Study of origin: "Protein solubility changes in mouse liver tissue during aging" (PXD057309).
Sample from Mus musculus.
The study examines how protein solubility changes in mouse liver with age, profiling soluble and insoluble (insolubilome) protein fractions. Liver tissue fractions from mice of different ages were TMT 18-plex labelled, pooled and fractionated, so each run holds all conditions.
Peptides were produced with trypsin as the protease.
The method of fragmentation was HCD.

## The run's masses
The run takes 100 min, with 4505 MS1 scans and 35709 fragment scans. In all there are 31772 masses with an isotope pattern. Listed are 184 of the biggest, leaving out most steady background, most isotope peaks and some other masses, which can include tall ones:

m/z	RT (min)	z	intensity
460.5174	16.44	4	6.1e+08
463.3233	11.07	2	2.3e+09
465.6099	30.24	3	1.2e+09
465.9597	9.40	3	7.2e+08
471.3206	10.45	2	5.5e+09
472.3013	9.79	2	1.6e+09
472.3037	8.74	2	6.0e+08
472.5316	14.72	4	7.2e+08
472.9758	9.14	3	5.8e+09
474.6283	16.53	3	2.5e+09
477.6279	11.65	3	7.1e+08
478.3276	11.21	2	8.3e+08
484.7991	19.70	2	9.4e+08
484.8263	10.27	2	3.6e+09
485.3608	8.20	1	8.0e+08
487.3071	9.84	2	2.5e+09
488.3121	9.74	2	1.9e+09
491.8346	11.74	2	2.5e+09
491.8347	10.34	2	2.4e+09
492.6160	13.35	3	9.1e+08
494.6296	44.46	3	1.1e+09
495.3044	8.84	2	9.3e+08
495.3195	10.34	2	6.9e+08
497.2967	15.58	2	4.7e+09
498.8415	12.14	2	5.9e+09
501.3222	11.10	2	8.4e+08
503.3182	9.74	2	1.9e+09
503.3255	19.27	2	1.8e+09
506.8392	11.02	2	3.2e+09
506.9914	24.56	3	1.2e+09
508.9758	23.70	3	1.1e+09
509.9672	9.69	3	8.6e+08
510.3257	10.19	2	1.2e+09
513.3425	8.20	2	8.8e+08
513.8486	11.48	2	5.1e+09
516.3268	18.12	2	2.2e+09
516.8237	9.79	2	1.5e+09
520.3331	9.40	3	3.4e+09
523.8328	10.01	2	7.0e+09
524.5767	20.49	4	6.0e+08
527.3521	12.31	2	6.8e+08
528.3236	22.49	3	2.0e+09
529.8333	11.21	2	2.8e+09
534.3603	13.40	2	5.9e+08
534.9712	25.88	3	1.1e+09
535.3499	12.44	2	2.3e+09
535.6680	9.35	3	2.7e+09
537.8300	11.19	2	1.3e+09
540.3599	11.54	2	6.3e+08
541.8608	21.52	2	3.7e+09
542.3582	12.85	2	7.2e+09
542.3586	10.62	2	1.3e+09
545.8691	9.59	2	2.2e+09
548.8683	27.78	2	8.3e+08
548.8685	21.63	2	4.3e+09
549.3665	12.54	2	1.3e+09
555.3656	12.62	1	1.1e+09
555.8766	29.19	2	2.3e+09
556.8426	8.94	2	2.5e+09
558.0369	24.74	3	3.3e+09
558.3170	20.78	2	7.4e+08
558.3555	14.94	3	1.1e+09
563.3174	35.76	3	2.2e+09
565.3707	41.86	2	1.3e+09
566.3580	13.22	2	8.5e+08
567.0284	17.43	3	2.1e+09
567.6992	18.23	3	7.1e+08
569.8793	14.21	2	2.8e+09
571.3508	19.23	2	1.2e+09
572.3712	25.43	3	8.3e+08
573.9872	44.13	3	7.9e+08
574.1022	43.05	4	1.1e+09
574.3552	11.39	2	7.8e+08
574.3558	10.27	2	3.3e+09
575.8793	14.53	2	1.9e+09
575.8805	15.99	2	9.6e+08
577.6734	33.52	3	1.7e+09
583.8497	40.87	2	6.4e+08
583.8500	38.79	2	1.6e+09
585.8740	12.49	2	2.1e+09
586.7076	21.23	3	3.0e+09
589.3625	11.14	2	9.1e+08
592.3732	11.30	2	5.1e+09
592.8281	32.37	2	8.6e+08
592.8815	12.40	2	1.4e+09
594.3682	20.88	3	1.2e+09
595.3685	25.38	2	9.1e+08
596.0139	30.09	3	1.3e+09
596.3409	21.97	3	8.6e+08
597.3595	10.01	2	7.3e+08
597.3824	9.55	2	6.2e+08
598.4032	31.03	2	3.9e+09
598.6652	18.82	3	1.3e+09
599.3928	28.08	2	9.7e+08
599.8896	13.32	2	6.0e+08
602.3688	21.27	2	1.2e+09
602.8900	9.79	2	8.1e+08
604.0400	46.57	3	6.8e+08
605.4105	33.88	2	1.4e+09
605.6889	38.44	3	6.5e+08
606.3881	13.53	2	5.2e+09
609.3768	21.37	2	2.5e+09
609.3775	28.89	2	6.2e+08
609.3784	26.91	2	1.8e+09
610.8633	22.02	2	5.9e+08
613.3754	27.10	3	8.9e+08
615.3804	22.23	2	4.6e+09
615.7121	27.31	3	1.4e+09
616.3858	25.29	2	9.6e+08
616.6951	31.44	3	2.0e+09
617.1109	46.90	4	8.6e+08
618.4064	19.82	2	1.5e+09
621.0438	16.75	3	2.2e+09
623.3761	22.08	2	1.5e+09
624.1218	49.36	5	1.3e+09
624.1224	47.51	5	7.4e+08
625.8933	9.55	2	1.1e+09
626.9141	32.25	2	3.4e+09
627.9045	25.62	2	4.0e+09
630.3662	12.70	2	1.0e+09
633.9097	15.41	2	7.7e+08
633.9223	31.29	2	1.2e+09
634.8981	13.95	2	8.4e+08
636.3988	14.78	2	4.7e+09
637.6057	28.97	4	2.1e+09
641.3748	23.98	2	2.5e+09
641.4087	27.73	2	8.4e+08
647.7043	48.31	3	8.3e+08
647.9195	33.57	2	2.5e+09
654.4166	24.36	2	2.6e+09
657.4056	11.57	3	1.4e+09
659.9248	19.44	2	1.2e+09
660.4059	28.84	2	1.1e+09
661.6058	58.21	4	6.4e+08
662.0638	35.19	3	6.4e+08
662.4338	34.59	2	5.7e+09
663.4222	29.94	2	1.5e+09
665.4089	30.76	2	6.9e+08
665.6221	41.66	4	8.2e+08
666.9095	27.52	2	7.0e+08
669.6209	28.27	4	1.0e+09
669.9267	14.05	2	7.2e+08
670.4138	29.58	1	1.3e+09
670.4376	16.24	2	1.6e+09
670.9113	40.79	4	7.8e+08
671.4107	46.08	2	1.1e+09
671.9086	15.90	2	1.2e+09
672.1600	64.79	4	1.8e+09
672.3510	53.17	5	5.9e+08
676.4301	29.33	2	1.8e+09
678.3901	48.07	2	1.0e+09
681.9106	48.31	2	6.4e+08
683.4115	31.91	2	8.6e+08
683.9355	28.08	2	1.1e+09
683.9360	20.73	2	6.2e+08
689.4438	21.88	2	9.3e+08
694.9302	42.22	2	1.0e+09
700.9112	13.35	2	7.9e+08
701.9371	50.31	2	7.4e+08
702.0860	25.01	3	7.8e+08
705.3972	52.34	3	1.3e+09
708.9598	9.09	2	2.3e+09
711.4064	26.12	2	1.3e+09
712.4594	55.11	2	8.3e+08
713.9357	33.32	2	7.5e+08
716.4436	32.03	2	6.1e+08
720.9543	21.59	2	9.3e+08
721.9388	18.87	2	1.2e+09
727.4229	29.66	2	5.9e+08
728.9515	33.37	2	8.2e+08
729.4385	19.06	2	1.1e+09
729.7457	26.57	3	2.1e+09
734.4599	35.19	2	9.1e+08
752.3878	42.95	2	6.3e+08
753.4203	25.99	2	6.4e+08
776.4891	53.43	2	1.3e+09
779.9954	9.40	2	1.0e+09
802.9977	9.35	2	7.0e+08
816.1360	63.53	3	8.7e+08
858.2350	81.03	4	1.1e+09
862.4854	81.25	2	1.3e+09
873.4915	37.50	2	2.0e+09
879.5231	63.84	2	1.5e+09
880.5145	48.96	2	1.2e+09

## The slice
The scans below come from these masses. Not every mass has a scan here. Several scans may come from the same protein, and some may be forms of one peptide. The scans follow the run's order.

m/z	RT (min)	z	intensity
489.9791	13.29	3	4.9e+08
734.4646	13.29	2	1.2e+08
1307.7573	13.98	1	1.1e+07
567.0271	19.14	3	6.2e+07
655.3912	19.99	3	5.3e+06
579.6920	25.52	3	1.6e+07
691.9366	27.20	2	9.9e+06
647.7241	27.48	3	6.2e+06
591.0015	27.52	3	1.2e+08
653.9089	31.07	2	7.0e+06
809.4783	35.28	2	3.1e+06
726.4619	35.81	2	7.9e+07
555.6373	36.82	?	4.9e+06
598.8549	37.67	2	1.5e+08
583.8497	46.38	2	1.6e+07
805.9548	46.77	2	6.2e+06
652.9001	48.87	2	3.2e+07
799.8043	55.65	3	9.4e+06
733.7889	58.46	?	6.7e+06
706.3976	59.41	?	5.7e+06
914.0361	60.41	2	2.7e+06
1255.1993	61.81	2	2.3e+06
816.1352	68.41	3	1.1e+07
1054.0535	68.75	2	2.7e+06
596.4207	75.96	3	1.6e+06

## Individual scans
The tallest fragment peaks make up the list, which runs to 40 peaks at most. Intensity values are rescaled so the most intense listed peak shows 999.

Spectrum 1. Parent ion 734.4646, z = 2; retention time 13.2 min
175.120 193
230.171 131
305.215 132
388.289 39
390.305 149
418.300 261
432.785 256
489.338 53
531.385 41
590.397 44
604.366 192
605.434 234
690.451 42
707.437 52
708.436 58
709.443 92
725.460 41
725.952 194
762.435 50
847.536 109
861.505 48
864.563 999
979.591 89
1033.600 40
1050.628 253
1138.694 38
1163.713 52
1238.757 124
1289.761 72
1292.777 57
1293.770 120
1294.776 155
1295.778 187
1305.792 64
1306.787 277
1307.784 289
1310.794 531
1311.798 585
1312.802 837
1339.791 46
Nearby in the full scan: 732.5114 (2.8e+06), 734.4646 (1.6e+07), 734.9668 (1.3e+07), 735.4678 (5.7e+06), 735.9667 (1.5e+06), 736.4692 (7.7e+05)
Possible identities:
1) [+304.2071]-IADGTVK[+304.2071]R [very strong, 99%]
From: Estradiol 17 beta-dehydrogenase 5 (Akr1c6, P70694)
Fragment matches: 175.12 y1, 305.22 tag ion, 390.31 a1, 418.30 b1, 432.79 y5++, 489.34 b2, 590.40 y2-NH3, 604.37 b3, 690.45 int. GTVK[+304.2071], 725.46 precursor-H2O++, 725.95 precursor-NH3++, 762.44 b5, 847.54 y5-NH3, 861.51 b6, 864.56 y5, 979.59 y6, 1033.60 y7-NH3, 1050.63 y7

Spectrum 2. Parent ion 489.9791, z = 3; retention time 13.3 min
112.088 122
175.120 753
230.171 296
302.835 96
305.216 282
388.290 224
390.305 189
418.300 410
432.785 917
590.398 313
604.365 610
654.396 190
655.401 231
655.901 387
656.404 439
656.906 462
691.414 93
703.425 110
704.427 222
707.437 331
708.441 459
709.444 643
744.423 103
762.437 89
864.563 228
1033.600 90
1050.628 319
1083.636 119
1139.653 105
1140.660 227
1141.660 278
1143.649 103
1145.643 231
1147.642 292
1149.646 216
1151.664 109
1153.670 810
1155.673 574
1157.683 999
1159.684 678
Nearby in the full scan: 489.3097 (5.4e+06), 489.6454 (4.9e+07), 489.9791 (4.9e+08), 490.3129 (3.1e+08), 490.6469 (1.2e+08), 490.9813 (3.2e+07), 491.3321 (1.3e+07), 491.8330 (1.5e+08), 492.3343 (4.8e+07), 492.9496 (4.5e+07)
The same neutral mass as scan 1, in a different charge state and at about the same time. Recurring here: that scan's b1, b3, b5, y1, y5, y5++ and y7.
Possible identities:
1) [+304.2071]-IADGTVK[+304.2071]R [strong, 90%]
From: Estradiol 17 beta-dehydrogenase 5 (Akr1c6, P70694)
Fragment matches: 112.09 immonium R-NH3, 175.12 y1, 305.22 tag ion, 390.31 a1, 418.30 b1, 432.79 y5++, 590.40 y2-NH3, 604.37 b3, 744.42 b5-H2O, 762.44 b5, 864.56 y5, 1033.60 y7-NH3, 1050.63 y7

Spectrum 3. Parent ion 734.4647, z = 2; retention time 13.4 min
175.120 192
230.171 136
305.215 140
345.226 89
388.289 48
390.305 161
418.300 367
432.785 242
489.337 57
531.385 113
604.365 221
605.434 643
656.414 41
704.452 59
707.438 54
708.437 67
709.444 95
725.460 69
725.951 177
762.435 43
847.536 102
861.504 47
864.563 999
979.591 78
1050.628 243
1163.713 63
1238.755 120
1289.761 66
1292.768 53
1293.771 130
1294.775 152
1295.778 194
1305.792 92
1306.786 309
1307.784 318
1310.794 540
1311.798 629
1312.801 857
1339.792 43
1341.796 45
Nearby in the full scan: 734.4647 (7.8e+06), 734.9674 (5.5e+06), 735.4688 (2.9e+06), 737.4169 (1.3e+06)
The same precursor as scan 1 and at about the same time. Shared peaks include scan 1's b3, b5, b6, y1, y5, y5++, y6 and y7.
Possible identities:
1) [+304.2071]-IADGTVK[+304.2071]R [very strong, 99%]
From: Estradiol 17 beta-dehydrogenase 5 (Akr1c6, P70694)
Fragment matches: 175.12 y1, 305.22 tag ion, 390.31 a1, 418.30 b1, 432.79 y5++, 489.34 b2, 604.37 b3, 725.46 precursor-H2O++, 725.95 precursor-NH3++, 762.44 b5, 847.54 y5-NH3, 861.50 b6, 864.56 y5, 979.59 y6, 1050.63 y7

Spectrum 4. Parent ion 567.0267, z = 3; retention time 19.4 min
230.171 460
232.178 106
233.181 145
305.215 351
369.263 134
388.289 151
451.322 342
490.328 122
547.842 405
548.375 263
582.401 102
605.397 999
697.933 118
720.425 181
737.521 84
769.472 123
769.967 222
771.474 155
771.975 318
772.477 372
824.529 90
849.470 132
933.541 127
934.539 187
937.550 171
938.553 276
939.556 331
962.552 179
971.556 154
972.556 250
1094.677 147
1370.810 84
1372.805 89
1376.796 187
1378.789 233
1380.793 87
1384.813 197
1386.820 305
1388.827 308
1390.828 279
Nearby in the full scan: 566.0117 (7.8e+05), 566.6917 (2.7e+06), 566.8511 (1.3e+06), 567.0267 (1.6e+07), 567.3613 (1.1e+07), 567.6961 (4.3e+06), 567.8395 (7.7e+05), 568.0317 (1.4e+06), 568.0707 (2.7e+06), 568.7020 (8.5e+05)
Possible identities:
1) [+304.2071]-K[+304.2071]LEDGPK[+304.2071] [very strong, 99%]
From: Elongation factor 1-alpha 1 (Eef1a1, P10126)
Fragment matches: 305.22 tag ion, 369.26 b1++, 451.32 y1, 490.33 b3++, 547.84 b4++, 548.38 y2, 605.40 y3, 720.43 y4, 737.52 b1, 849.47 y5, 962.55 y6, 1094.68 b4

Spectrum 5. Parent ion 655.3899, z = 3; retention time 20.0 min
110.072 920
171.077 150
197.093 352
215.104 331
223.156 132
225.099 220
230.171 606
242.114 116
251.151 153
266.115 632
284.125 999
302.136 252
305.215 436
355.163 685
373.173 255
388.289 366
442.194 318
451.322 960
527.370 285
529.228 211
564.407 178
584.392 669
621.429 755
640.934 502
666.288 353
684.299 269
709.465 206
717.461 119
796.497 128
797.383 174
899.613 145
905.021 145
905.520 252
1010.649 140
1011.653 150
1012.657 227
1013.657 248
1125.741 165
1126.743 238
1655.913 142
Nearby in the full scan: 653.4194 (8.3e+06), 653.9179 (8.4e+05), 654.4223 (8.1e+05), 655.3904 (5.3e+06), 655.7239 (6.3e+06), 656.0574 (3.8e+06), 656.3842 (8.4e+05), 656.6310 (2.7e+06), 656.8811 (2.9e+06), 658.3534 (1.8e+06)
Possible identities:
1) [+42.0106]-ATSASSHLNK[+304.2071]GIK[+304.2071] [very strong, 99%]
From: Glutamine synthetase (Glul, P15105)
Fragment matches: 110.07 immonium H, 197.09 b2-H2O, 215.10 b2, 223.16 int. HL-CO, 225.10 int. SH, 251.15 int. HL, 284.13 b3-H2O, 302.14 b3, 305.22 tag ion, 355.16 b4-H2O, 373.17 b4, 442.19 b5-H2O, 451.32 y1, 527.37 y4++, 529.23 b6-H2O, 564.41 y2, 584.39 y5++, 621.43 y3, 640.93 y6++, 666.29 b7-H2O, 684.30 b7, 709.47 y7++, 717.46 int. LNK[+304.2071]G, 796.50 y9++, 797.38 b8

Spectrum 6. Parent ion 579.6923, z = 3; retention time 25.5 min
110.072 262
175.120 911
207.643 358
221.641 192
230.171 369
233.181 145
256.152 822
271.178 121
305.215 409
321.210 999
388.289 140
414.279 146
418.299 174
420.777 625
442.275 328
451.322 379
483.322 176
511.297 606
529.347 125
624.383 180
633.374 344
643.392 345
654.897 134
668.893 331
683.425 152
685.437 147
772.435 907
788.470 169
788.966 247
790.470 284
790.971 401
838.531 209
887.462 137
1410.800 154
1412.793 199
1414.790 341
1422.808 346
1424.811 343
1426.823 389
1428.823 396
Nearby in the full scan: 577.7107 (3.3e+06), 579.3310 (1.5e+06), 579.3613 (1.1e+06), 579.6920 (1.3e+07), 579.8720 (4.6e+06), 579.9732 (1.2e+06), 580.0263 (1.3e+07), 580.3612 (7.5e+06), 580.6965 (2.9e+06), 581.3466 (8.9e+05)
Possible identities:
1) [+304.2071]-LK[+304.2071]DENGALIR [very strong, 99%]
From: Protein phosphatase 1 regulatory subunit 12A (Ppp1r12a, Q9DBR7) (or a close relative)
Fragment matches: 175.12 y1, 271.18 y2-NH3, 305.22 tag ion, 418.30 b1, 483.32 b3++, 529.35 y5, 633.37 b6++, 643.39 y6, 668.89 b7++, 772.44 y7, 887.46 y8

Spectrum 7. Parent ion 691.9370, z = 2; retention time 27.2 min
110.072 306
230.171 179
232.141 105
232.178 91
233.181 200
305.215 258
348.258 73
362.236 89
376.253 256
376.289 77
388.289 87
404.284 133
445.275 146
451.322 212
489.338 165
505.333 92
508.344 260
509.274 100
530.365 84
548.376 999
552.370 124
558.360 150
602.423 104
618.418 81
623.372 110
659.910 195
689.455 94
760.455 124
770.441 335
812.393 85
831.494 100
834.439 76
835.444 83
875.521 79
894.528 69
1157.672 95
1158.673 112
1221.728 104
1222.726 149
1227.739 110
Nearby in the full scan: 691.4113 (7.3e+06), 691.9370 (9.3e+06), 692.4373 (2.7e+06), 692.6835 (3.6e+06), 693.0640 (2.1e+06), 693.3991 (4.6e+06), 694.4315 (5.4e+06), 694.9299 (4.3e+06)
Possible identities:
1) [+304.2071]-AILNDTK[+304.2071] [moderate, 80%]
2) [+304.2071]-ALLDNTK[+304.2071] [very weak, 10%]
From: Rab GTPase-binding effector protein 1 (Rabep1, O35551), if the peptide is right
Fragment matches (best match): 305.22 tag ion, 348.26 a1, 376.25 b1, 451.32 y1, 489.34 b2, 552.37 y2, 602.42 b3, 831.49 b5, 894.53 y5

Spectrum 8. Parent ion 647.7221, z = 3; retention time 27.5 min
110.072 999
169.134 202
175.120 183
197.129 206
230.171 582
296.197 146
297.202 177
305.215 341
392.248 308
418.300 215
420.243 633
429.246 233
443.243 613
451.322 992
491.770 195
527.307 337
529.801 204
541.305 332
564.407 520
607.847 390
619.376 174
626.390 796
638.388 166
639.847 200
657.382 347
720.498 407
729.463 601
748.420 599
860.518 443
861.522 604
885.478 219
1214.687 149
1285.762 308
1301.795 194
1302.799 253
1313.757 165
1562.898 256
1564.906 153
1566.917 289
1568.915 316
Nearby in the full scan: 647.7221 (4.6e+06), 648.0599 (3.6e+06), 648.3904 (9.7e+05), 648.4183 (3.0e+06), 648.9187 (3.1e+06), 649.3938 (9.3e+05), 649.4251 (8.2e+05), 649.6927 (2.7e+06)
Possible identities:
1) [+304.2071]-DM[+15.9949]RQTVAVGVIK[+304.2071] [strong, 90%]
From: Elongation factor 1-alpha 1 (Eef1a1, P10126) (or a close relative)
Fragment matches: 305.22 tag ion, 392.25 a1, 420.24 b1, 451.32 y1, 564.41 y2, 626.39 precursor-CH4SO+++, 639.85 b9++, 720.50 y4, 1214.69 b9-CH4SO, 1313.76 b10-CH4SO

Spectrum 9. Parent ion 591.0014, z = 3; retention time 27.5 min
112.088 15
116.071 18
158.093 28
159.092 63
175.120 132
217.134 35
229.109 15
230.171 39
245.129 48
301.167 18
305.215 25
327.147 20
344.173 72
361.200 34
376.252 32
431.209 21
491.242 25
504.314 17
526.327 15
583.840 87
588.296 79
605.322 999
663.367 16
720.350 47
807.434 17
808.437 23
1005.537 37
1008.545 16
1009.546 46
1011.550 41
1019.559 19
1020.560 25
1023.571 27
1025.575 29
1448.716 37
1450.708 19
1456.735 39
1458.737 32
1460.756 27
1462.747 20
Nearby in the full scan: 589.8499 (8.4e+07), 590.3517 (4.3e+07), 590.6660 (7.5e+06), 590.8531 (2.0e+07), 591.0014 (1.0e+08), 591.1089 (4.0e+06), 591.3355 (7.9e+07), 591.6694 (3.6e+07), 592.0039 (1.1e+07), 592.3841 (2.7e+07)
Possible identities:
1) [+304.2071]-AQK[+304.2071]DDPFWR [very strong, 99%]
From: Phospholipase B-like 1 (Plbd1, Q8VCI0)
Fragment matches: 112.09 immonium R-NH3, 158.09 y1-NH3, 159.09 immonium W, 175.12 y1, 217.13 int. PF-CO, 245.13 int. PF, 305.22 tag ion, 344.17 y2-NH3, 361.20 y2, 376.25 b1, 431.21 int. PFW, 491.24 y3-NH3, 504.31 b2, 526.33 b4++, 583.84 b5++, 588.30 y4-NH3, 605.32 y4, 663.37 int. K[+304.2071]DD, 720.35 y5

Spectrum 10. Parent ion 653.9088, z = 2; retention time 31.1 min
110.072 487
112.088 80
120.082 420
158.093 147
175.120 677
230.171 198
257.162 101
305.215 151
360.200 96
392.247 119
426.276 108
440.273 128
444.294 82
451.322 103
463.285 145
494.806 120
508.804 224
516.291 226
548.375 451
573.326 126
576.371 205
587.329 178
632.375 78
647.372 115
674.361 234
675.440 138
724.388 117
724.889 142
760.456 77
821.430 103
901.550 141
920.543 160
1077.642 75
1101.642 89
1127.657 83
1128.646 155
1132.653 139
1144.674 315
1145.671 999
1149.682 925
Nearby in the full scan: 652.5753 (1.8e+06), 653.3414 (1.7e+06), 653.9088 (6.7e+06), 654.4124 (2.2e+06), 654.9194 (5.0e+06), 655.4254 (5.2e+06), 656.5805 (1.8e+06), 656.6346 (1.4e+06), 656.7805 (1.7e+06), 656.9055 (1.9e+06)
Possible identities:
1) [+304.2071]-TGIVSTGLVR [very strong, 99%]
From: H-2 class II histocompatibility antigen, I-A beta chain (H2-Eb1, P18468) (or a close relative)
Fragment matches: 112.09 immonium R-NH3, 158.09 y1-NH3, 175.12 y1, 257.16 y2-NH3, 305.22 tag ion, 444.29 y4, 463.29 b2, 548.38 a3, 576.37 b3, 632.38 y6, 675.44 b4, 901.55 y9, 920.54 b7

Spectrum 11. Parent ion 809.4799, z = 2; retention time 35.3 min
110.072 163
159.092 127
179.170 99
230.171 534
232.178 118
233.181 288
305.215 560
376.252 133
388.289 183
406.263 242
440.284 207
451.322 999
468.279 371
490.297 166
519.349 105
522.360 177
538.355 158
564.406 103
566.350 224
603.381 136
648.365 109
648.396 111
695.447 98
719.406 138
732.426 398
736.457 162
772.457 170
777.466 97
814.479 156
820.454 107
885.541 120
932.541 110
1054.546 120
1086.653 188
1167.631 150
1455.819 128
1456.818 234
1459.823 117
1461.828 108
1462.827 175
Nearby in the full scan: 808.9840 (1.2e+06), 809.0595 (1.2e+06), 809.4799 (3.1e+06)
Possible identities:
1) [+304.2071]-TIESSTMLK[+304.2071] [very strong, 99%]
From: Peroxisomal membrane protein PEX13 (Pex13, Q9D0K1)
Fragment matches: 305.22 tag ion, 406.26 b1, 451.32 y1, 519.35 b2, 564.41 y2, 648.40 b3, 695.45 y3, 1054.55 b7, 1167.63 b8

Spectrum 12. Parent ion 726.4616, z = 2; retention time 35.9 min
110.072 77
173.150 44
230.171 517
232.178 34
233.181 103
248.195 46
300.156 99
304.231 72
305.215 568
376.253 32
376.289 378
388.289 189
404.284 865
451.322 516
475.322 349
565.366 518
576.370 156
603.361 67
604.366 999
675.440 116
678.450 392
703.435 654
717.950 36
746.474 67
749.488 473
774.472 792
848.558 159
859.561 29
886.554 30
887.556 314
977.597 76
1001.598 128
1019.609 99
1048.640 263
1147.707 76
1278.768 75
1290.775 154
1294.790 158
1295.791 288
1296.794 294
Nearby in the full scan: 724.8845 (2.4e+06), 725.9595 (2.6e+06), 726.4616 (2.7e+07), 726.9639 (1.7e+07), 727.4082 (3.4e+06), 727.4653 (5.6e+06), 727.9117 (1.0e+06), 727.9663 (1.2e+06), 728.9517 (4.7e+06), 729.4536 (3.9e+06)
Possible identities:
1) [+304.2071]-VAEVALNK[+304.2071] [very strong, 99%]
From: Thialysine N-epsilon-acetyltransferase (Sat2, Q6P8J2)
Fragment matches: 300.16 int. AEV, 305.22 tag ion, 376.29 a1, 404.28 b1, 451.32 y1, 475.32 b2, 565.37 y2, 576.37 a3, 604.37 b3, 675.44 a4, 678.45 y3, 703.44 b4, 717.95 precursor-NH3++, 746.47 a5, 749.49 y4, 774.47 b5, 848.56 y5, 859.56 a6, 887.56 b6, 977.60 y6, 1001.60 b7, 1048.64 y7

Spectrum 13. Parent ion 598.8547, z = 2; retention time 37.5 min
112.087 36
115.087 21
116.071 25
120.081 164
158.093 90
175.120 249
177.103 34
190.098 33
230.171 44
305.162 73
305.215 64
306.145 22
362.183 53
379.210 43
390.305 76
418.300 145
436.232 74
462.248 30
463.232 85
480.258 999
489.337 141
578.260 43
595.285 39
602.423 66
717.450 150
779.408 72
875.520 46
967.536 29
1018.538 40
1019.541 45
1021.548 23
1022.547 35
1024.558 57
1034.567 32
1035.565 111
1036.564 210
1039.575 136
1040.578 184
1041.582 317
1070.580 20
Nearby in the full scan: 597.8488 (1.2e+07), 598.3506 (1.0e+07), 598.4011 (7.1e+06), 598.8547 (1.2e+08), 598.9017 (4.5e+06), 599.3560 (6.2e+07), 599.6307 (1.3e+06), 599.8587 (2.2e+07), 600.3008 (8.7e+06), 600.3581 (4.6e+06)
Possible identities:
1) [+304.2071]-IAIDTGFR [very strong, 99%]
From: a variant or close relative of Estradiol 17 beta-dehydrogenase 5 (Akr1c6, P70694)
Fragment matches: 112.09 immonium R-NH3, 120.08 immonium F, 158.09 y1-NH3, 175.12 y1, 305.16 y2-NH3, 305.22 tag ion, 306.15 int. TGF, 362.18 y3-NH3, 379.21 y3, 390.31 a1, 418.30 b1, 462.25 y4-H2O, 463.23 y4-NH3, 480.26 y4, 489.34 b2, 578.26 y5-NH3, 595.29 y5, 602.42 b3, 717.45 b4, 779.41 y7, 875.52 b6

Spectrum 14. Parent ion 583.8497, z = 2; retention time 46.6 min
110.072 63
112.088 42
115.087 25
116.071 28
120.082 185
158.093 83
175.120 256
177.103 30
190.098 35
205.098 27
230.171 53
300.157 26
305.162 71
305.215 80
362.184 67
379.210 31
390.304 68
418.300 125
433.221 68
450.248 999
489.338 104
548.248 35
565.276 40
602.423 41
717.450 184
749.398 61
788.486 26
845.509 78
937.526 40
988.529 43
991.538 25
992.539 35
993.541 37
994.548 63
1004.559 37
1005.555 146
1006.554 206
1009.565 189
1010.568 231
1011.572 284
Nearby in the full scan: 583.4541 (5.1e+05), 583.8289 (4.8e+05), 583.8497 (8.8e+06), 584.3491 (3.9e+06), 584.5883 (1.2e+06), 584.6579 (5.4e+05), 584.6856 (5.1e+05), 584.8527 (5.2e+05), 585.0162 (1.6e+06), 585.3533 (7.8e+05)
Possible identities:
1) [+304.2071]-IAIDAGFR [very strong, 99%]
From: Estradiol 17 beta-dehydrogenase 5 (Akr1c6, P70694)
Fragment matches: 112.09 immonium R-NH3, 120.08 immonium F, 158.09 y1-NH3, 175.12 y1, 177.10 int. GF-CO, 205.10 int. GF, 300.16 int. AID, 305.16 y2-NH3, 305.22 tag ion, 362.18 y3-NH3, 379.21 y3, 390.30 a1, 418.30 b1, 433.22 y4-NH3, 450.25 y4, 489.34 b2, 548.25 y5-NH3, 565.28 y5, 602.42 b3, 717.45 b4, 749.40 y7, 788.49 b5, 845.51 b6

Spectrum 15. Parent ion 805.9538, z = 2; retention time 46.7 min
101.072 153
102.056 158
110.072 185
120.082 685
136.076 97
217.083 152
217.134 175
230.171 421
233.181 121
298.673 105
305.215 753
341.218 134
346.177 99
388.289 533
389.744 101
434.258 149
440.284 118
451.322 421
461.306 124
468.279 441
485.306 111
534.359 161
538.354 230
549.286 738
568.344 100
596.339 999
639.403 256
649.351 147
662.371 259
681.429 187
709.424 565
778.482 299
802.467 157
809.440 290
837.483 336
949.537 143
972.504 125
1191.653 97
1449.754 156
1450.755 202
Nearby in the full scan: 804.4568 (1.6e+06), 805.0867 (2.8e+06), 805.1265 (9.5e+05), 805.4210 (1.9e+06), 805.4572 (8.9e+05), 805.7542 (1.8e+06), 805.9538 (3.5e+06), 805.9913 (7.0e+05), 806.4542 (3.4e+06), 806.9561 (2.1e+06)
Possible identities:
1) [+304.2071]-EDIFYTSK[+304.2071] [very strong, 99%]
From: Estradiol 17 beta-dehydrogenase 5 (Akr1c6, P70694) (or a close relative)
Fragment matches: 102.06 immonium E, 120.08 immonium F, 136.08 immonium Y, 305.22 tag ion, 434.26 b1, 451.32 y1, 538.35 y2, 549.29 b2, 639.40 y3, 662.37 b3, 802.47 y4, 809.44 b4, 949.54 y5, 972.50 b5

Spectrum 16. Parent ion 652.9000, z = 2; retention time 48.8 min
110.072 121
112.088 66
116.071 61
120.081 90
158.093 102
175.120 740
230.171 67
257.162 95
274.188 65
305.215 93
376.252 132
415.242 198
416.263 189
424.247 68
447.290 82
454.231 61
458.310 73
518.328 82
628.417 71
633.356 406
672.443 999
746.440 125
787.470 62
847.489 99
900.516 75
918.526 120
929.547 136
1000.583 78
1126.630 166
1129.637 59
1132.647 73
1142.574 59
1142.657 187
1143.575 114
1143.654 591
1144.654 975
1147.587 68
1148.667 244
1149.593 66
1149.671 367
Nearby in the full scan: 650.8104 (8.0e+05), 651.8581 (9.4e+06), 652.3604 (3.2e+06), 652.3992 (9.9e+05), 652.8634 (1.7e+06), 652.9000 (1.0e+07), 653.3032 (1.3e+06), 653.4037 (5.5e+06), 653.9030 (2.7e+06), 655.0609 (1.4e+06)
Possible identities:
1) [+304.2071]-AAADLTALVR [very strong, 99%]
From: PDZ domain-containing protein MAGIX (Magix, Q4KL35)
Fragment matches: 112.09 immonium R-NH3, 158.09 y1-NH3, 175.12 y1, 257.16 y2-NH3, 274.19 y2, 305.22 tag ion, 376.25 b1, 447.29 b2, 458.31 y4, 518.33 b3, 633.36 b4, 672.44 y6, 746.44 b5, 787.47 y7, 847.49 b6, 900.52 b7-H2O, 918.53 b7, 929.55 y9

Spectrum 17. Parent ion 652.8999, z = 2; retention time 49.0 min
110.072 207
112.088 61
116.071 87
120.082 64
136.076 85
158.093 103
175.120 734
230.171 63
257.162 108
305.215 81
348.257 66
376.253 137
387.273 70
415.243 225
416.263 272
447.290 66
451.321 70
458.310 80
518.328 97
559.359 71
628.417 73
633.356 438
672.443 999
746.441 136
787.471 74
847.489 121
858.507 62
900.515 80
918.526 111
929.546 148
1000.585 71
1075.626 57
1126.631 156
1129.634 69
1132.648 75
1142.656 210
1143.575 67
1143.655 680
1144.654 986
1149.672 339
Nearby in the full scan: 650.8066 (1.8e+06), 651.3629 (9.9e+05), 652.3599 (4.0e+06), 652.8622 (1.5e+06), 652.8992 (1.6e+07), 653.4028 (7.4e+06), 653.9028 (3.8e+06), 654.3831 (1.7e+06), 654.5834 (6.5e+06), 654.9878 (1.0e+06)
The same precursor as scan 16 and at about the same time. Shared peaks include that scan's b5, b6, b7, y1, y4, y6, y7 and y9.
Possible identities:
1) [+304.2071]-AAADLTALVR [very strong, 99%]
From: PDZ domain-containing protein MAGIX (Magix, Q4KL35)
Fragment matches: 112.09 immonium R-NH3, 158.09 y1-NH3, 175.12 y1, 257.16 y2-NH3, 305.22 tag ion, 348.26 a1, 376.25 b1, 387.27 y3, 447.29 b2, 458.31 y4, 518.33 b3, 559.36 y5, 633.36 b4, 672.44 y6, 746.44 b5, 787.47 y7, 847.49 b6, 858.51 y8, 900.52 b7-H2O, 918.53 b7, 929.55 y9

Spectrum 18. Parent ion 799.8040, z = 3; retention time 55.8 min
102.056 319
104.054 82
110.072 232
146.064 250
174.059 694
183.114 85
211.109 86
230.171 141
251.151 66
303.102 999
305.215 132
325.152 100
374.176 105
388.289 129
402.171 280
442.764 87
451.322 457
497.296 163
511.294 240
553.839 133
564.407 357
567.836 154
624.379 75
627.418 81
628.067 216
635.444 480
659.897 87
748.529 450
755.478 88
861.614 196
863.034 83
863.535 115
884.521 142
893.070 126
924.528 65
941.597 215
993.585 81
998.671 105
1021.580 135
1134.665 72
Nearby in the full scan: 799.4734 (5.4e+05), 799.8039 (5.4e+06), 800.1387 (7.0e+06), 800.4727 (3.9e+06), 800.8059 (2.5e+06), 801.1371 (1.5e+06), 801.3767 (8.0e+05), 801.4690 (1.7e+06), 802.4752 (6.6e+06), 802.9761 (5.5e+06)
Possible identities:
1) [+42.0106]-MEVNPPK[+304.2071]QEHLLALK[+304.2071] [very strong, 99%]
From: Trafficking protein particle complex subunit 13 (Trappc13, Q3TIR1)
Fragment matches: 102.06 immonium E, 104.05 immonium M, 110.07 immonium H, 146.06 a1, 174.06 b1, 251.15 int. HL, 303.10 b2, 305.22 tag ion, 374.18 a3, 402.17 b3, 451.32 y1, 564.41 y2, 627.42 int. PPK[+304.2071], 635.44 y3, 748.53 y4, 755.48 int. PPK[+304.2071]Q, 861.61 y5, 884.52 int. PPK[+304.2071]QE, 893.07 y10++, 924.53 int. PK[+304.2071]QEH, 941.60 y11++, 998.67 y6, 1021.58 int. PPK[+304.2071]QEH

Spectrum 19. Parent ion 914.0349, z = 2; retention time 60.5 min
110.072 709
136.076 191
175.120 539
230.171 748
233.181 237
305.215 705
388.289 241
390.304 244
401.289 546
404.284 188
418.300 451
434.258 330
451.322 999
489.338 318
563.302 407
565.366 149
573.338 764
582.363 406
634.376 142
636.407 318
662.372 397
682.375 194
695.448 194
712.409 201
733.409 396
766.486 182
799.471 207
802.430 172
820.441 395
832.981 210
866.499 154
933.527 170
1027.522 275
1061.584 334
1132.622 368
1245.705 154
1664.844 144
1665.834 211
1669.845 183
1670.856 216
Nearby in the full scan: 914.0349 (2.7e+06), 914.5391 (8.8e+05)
Possible identities:
1) [+304.2071]-EEVASLQAIMK[+304.2071] [very strong, 99%]
From: Rab GTPase-binding effector protein 1 (Rabep1, O35551)
Fragment matches: 305.22 tag ion, 434.26 b1, 451.32 y1, 563.30 b2, 582.36 y2, 634.38 a3, 662.37 b3, 695.45 y3, 733.41 b4, 766.49 y4, 802.43 b5-H2O, 820.44 b5, 933.53 b6, 1061.58 b7, 1132.62 b8, 1245.71 b9
Probably co-isolated: [+304.2071]-LAFYPNQDGDILR [z=2] - 175.12 y1, 401.29 y3, 489.34 b2, 573.34 y5, 636.41 b3, 799.47 b4, 1027.52 y9

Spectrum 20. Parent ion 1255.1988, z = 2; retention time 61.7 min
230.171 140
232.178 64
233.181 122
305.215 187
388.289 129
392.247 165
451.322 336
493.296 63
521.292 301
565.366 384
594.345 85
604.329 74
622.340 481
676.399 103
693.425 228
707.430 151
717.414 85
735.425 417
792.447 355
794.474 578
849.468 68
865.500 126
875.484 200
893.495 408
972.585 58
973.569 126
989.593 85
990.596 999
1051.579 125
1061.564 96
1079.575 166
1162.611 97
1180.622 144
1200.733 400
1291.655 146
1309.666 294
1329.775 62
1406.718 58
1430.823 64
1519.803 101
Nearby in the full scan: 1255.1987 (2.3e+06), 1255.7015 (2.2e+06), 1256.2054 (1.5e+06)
Possible identities:
1) [+304.2071]-SETLGTWTEPLPVTQNK[+304.2071] [very strong, 99%]
From: PDZ domain-containing protein MAGIX (Magix, Q4KL35)
Fragment matches: 305.22 tag ion, 392.25 b1, 451.32 y1, 493.30 a2, 521.29 b2, 565.37 y2, 594.35 a3, 604.33 b3-H2O, 622.34 b3, 676.40 y3-NH3, 693.43 y3, 707.43 a4, 717.41 b4-H2O, 735.43 b4, 792.45 b5, 794.47 y4, 865.50 a6, 875.48 b6-H2O, 893.50 b6, 972.59 y6-H2O, 973.57 y6-NH3, 990.60 y6, 1051.58 a7, 1061.56 b7-H2O, 1079.58 b7, 1162.61 b8-H2O, 1180.62 b8, 1200.73 y8, 1291.66 b9-H2O, 1309.67 b9, 1329.78 y9, 1406.72 b10, 1430.82 y10, 1519.80 b11

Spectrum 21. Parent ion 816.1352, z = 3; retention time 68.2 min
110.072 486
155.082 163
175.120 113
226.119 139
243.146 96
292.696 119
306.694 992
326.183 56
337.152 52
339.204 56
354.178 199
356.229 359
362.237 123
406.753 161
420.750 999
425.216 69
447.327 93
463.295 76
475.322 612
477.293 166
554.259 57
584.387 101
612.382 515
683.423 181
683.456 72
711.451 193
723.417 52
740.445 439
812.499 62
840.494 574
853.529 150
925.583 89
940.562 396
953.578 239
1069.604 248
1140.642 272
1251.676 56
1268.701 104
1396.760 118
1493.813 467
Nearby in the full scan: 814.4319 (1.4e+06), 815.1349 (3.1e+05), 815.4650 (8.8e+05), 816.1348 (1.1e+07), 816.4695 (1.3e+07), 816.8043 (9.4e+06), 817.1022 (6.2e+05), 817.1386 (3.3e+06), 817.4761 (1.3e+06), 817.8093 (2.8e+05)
Possible identities:
1) [+304.2071]-GIHVEIPGAQAESLGPLQVAR [very strong, 99%]
From: Electron transfer flavoprotein subunit beta (Etfb, Q9DCW4)
Fragment matches: 110.07 immonium H, 155.08 int. PG, 175.12 y1, 226.12 int. PGA, 306.69 b3++, 339.20 int. PLQ, 354.18 int. PGAQ, 356.23 b4++, 362.24 b1, 420.75 b5++, 425.22 int. PGAQA, 447.33 a2, 475.32 b2, 477.29 b6++, 554.26 int. PGAQAE, 584.39 a3, 612.38 b3, 683.42 y6, 683.46 a4, 711.45 b4, 723.42 y7-NH3, 740.45 y7, 812.50 a5, 840.49 b5, 853.53 y8, 925.58 a6, 940.56 y9, 953.58 b6, 1069.60 y10, 1140.64 y11, 1251.68 y12-NH3, 1268.70 y12, 1396.76 y14, 1493.81 y15

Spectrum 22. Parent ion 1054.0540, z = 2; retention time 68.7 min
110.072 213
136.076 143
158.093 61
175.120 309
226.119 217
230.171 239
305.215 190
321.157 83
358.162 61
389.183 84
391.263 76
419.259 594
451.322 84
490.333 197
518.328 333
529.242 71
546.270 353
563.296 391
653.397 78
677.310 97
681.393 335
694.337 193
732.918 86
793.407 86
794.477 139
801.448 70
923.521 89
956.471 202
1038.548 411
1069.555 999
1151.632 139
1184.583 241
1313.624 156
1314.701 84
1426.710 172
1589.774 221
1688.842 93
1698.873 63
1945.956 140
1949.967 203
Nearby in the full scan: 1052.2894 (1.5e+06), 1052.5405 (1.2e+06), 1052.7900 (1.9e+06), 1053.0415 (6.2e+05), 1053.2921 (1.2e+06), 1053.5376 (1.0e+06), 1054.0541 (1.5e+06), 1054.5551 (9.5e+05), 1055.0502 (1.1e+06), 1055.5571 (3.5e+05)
Possible identities:
1) [+304.2071]-NVYLEDIYVMPQYR [very strong, 99%]
From: Thialysine N-epsilon-acetyltransferase (Sat2, Q6P8J2)
Fragment matches: 136.08 immonium Y, 158.09 y1-NH3, 175.12 y1, 226.12 int. PQ, 305.22 tag ion, 321.16 y2-NH3, 358.16 int. LED, 389.18 int. PQY, 391.26 a1, 419.26 b1, 490.33 a2, 518.33 b2, 546.27 y4-NH3, 563.30 y4, 653.40 a3, 677.31 y5-NH3, 681.39 b3, 694.34 y5, 793.41 y6, 794.48 b4, 923.52 b5, 956.47 y7, 1038.55 b6, 1069.56 y8, 1151.63 b7, 1184.58 y9, 1313.62 y10, 1314.70 b8, 1426.71 y11, 1589.77 y12, 1688.84 y13

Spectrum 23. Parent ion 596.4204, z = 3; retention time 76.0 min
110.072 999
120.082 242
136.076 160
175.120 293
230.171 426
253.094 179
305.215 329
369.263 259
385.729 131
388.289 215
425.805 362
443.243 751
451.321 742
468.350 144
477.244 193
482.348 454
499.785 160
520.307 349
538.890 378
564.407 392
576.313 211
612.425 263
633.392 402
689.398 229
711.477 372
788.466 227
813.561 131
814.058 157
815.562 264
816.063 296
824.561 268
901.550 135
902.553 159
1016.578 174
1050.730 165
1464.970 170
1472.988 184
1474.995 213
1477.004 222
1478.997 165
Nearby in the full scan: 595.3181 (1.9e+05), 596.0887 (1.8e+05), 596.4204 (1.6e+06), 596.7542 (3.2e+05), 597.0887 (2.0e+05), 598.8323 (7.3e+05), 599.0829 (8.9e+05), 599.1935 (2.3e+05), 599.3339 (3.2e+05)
Possible identities:
1) [+304.2071]-K[+304.2071]LLLFLK[+304.2071] [very strong, 99%]
From: eIF5-mimic protein 1 (Bzw2, Q91VK1) (or a close relative)
Fragment matches: 120.08 immonium F, 305.22 tag ion, 369.26 b1++, 425.81 b2++, 451.32 y1, 482.35 b3++, 538.89 b4++, 564.41 y2, 612.43 b5++, 711.48 y3, 824.56 y4, 1050.73 y6

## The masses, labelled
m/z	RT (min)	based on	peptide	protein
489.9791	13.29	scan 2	[+304.2071]-IADGTVK[+304.2071]R	Akr1c6
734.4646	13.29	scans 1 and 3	[+304.2071]-IADGTVK[+304.2071]R	Akr1c6
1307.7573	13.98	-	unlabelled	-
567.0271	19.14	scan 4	[+304.2071]-K[+304.2071]LEDGPK[+304.2071]	Eef1a1
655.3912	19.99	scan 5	[+42.0106]-ATSASSHLNK[+304.2071]GIK[+304.2071]	Glul
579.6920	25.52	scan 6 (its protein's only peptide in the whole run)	[+304.2071]-LK[+304.2071]DENGALIR	Ppp1r12a (or a close relative) (rests on one peptide)
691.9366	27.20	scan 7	[+304.2071]-AILNDTK[+304.2071] (uncertain)	Rabep1, if the peptide is right
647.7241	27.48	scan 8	[+304.2071]-DM[+15.9949]RQTVAVGVIK[+304.2071]	Eef1a1 (or a close relative)
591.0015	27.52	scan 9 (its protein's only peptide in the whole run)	[+304.2071]-AQK[+304.2071]DDPFWR	Plbd1 (rests on one peptide)
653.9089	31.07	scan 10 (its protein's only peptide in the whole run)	[+304.2071]-TGIVSTGLVR	H2-Eb1 (or a close relative) (rests on one peptide)
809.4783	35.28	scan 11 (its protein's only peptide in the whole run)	[+304.2071]-TIESSTMLK[+304.2071]	Pex13 (rests on one peptide)
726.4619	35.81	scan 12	[+304.2071]-VAEVALNK[+304.2071]	Sat2
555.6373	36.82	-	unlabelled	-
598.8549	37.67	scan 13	[+304.2071]-IAIDTGFR	a variant or close relative of Akr1c6
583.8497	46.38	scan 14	[+304.2071]-IAIDAGFR	Akr1c6
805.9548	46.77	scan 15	[+304.2071]-EDIFYTSK[+304.2071]	Akr1c6 (or a close relative)
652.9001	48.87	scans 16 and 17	[+304.2071]-AAADLTALVR	Magix
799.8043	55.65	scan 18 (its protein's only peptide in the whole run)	[+42.0106]-MEVNPPK[+304.2071]QEHLLALK[+304.2071]	Trappc13 (rests on one peptide)
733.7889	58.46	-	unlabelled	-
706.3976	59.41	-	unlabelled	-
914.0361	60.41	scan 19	[+304.2071]-EEVASLQAIMK[+304.2071]	Rabep1
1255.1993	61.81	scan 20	[+304.2071]-SETLGTWTEPLPVTQNK[+304.2071]	Magix
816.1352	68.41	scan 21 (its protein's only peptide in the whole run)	[+304.2071]-GIHVEIPGAQAESLGPLQVAR	Etfb (rests on one peptide)
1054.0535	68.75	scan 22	[+304.2071]-NVYLEDIYVMPQYR	Sat2
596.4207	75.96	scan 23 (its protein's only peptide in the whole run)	[+304.2071]-K[+304.2071]LLLFLK[+304.2071]	Bzw2 (or a close relative) (rests on one peptide)

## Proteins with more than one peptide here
- Scans 1, 2, 3, 13, 14 and 15: 4 peptides of Estradiol 17 beta-dehydrogenase 5 (Akr1c6, P70694) or of its close relatives.
- Scans 4 and 8: 2 peptides of Elongation factor 1-alpha 1 (Eef1a1, P10126). These scans cover residues 386-392 and 428-439 of its 462 residues. 1 of the peptides could also come from a close relative.
- Scans 12 and 22: 2 peptides of Thialysine N-epsilon-acetyltransferase (Sat2, Q6P8J2). These scans cover residues 88-101 and 113-120 of its 170 residues.
- Scans 16, 17 and 20: 2 peptides of PDZ domain-containing protein MAGIX (Magix, Q4KL35). These scans cover residues 44-53 and 97-113 of its 324 residues.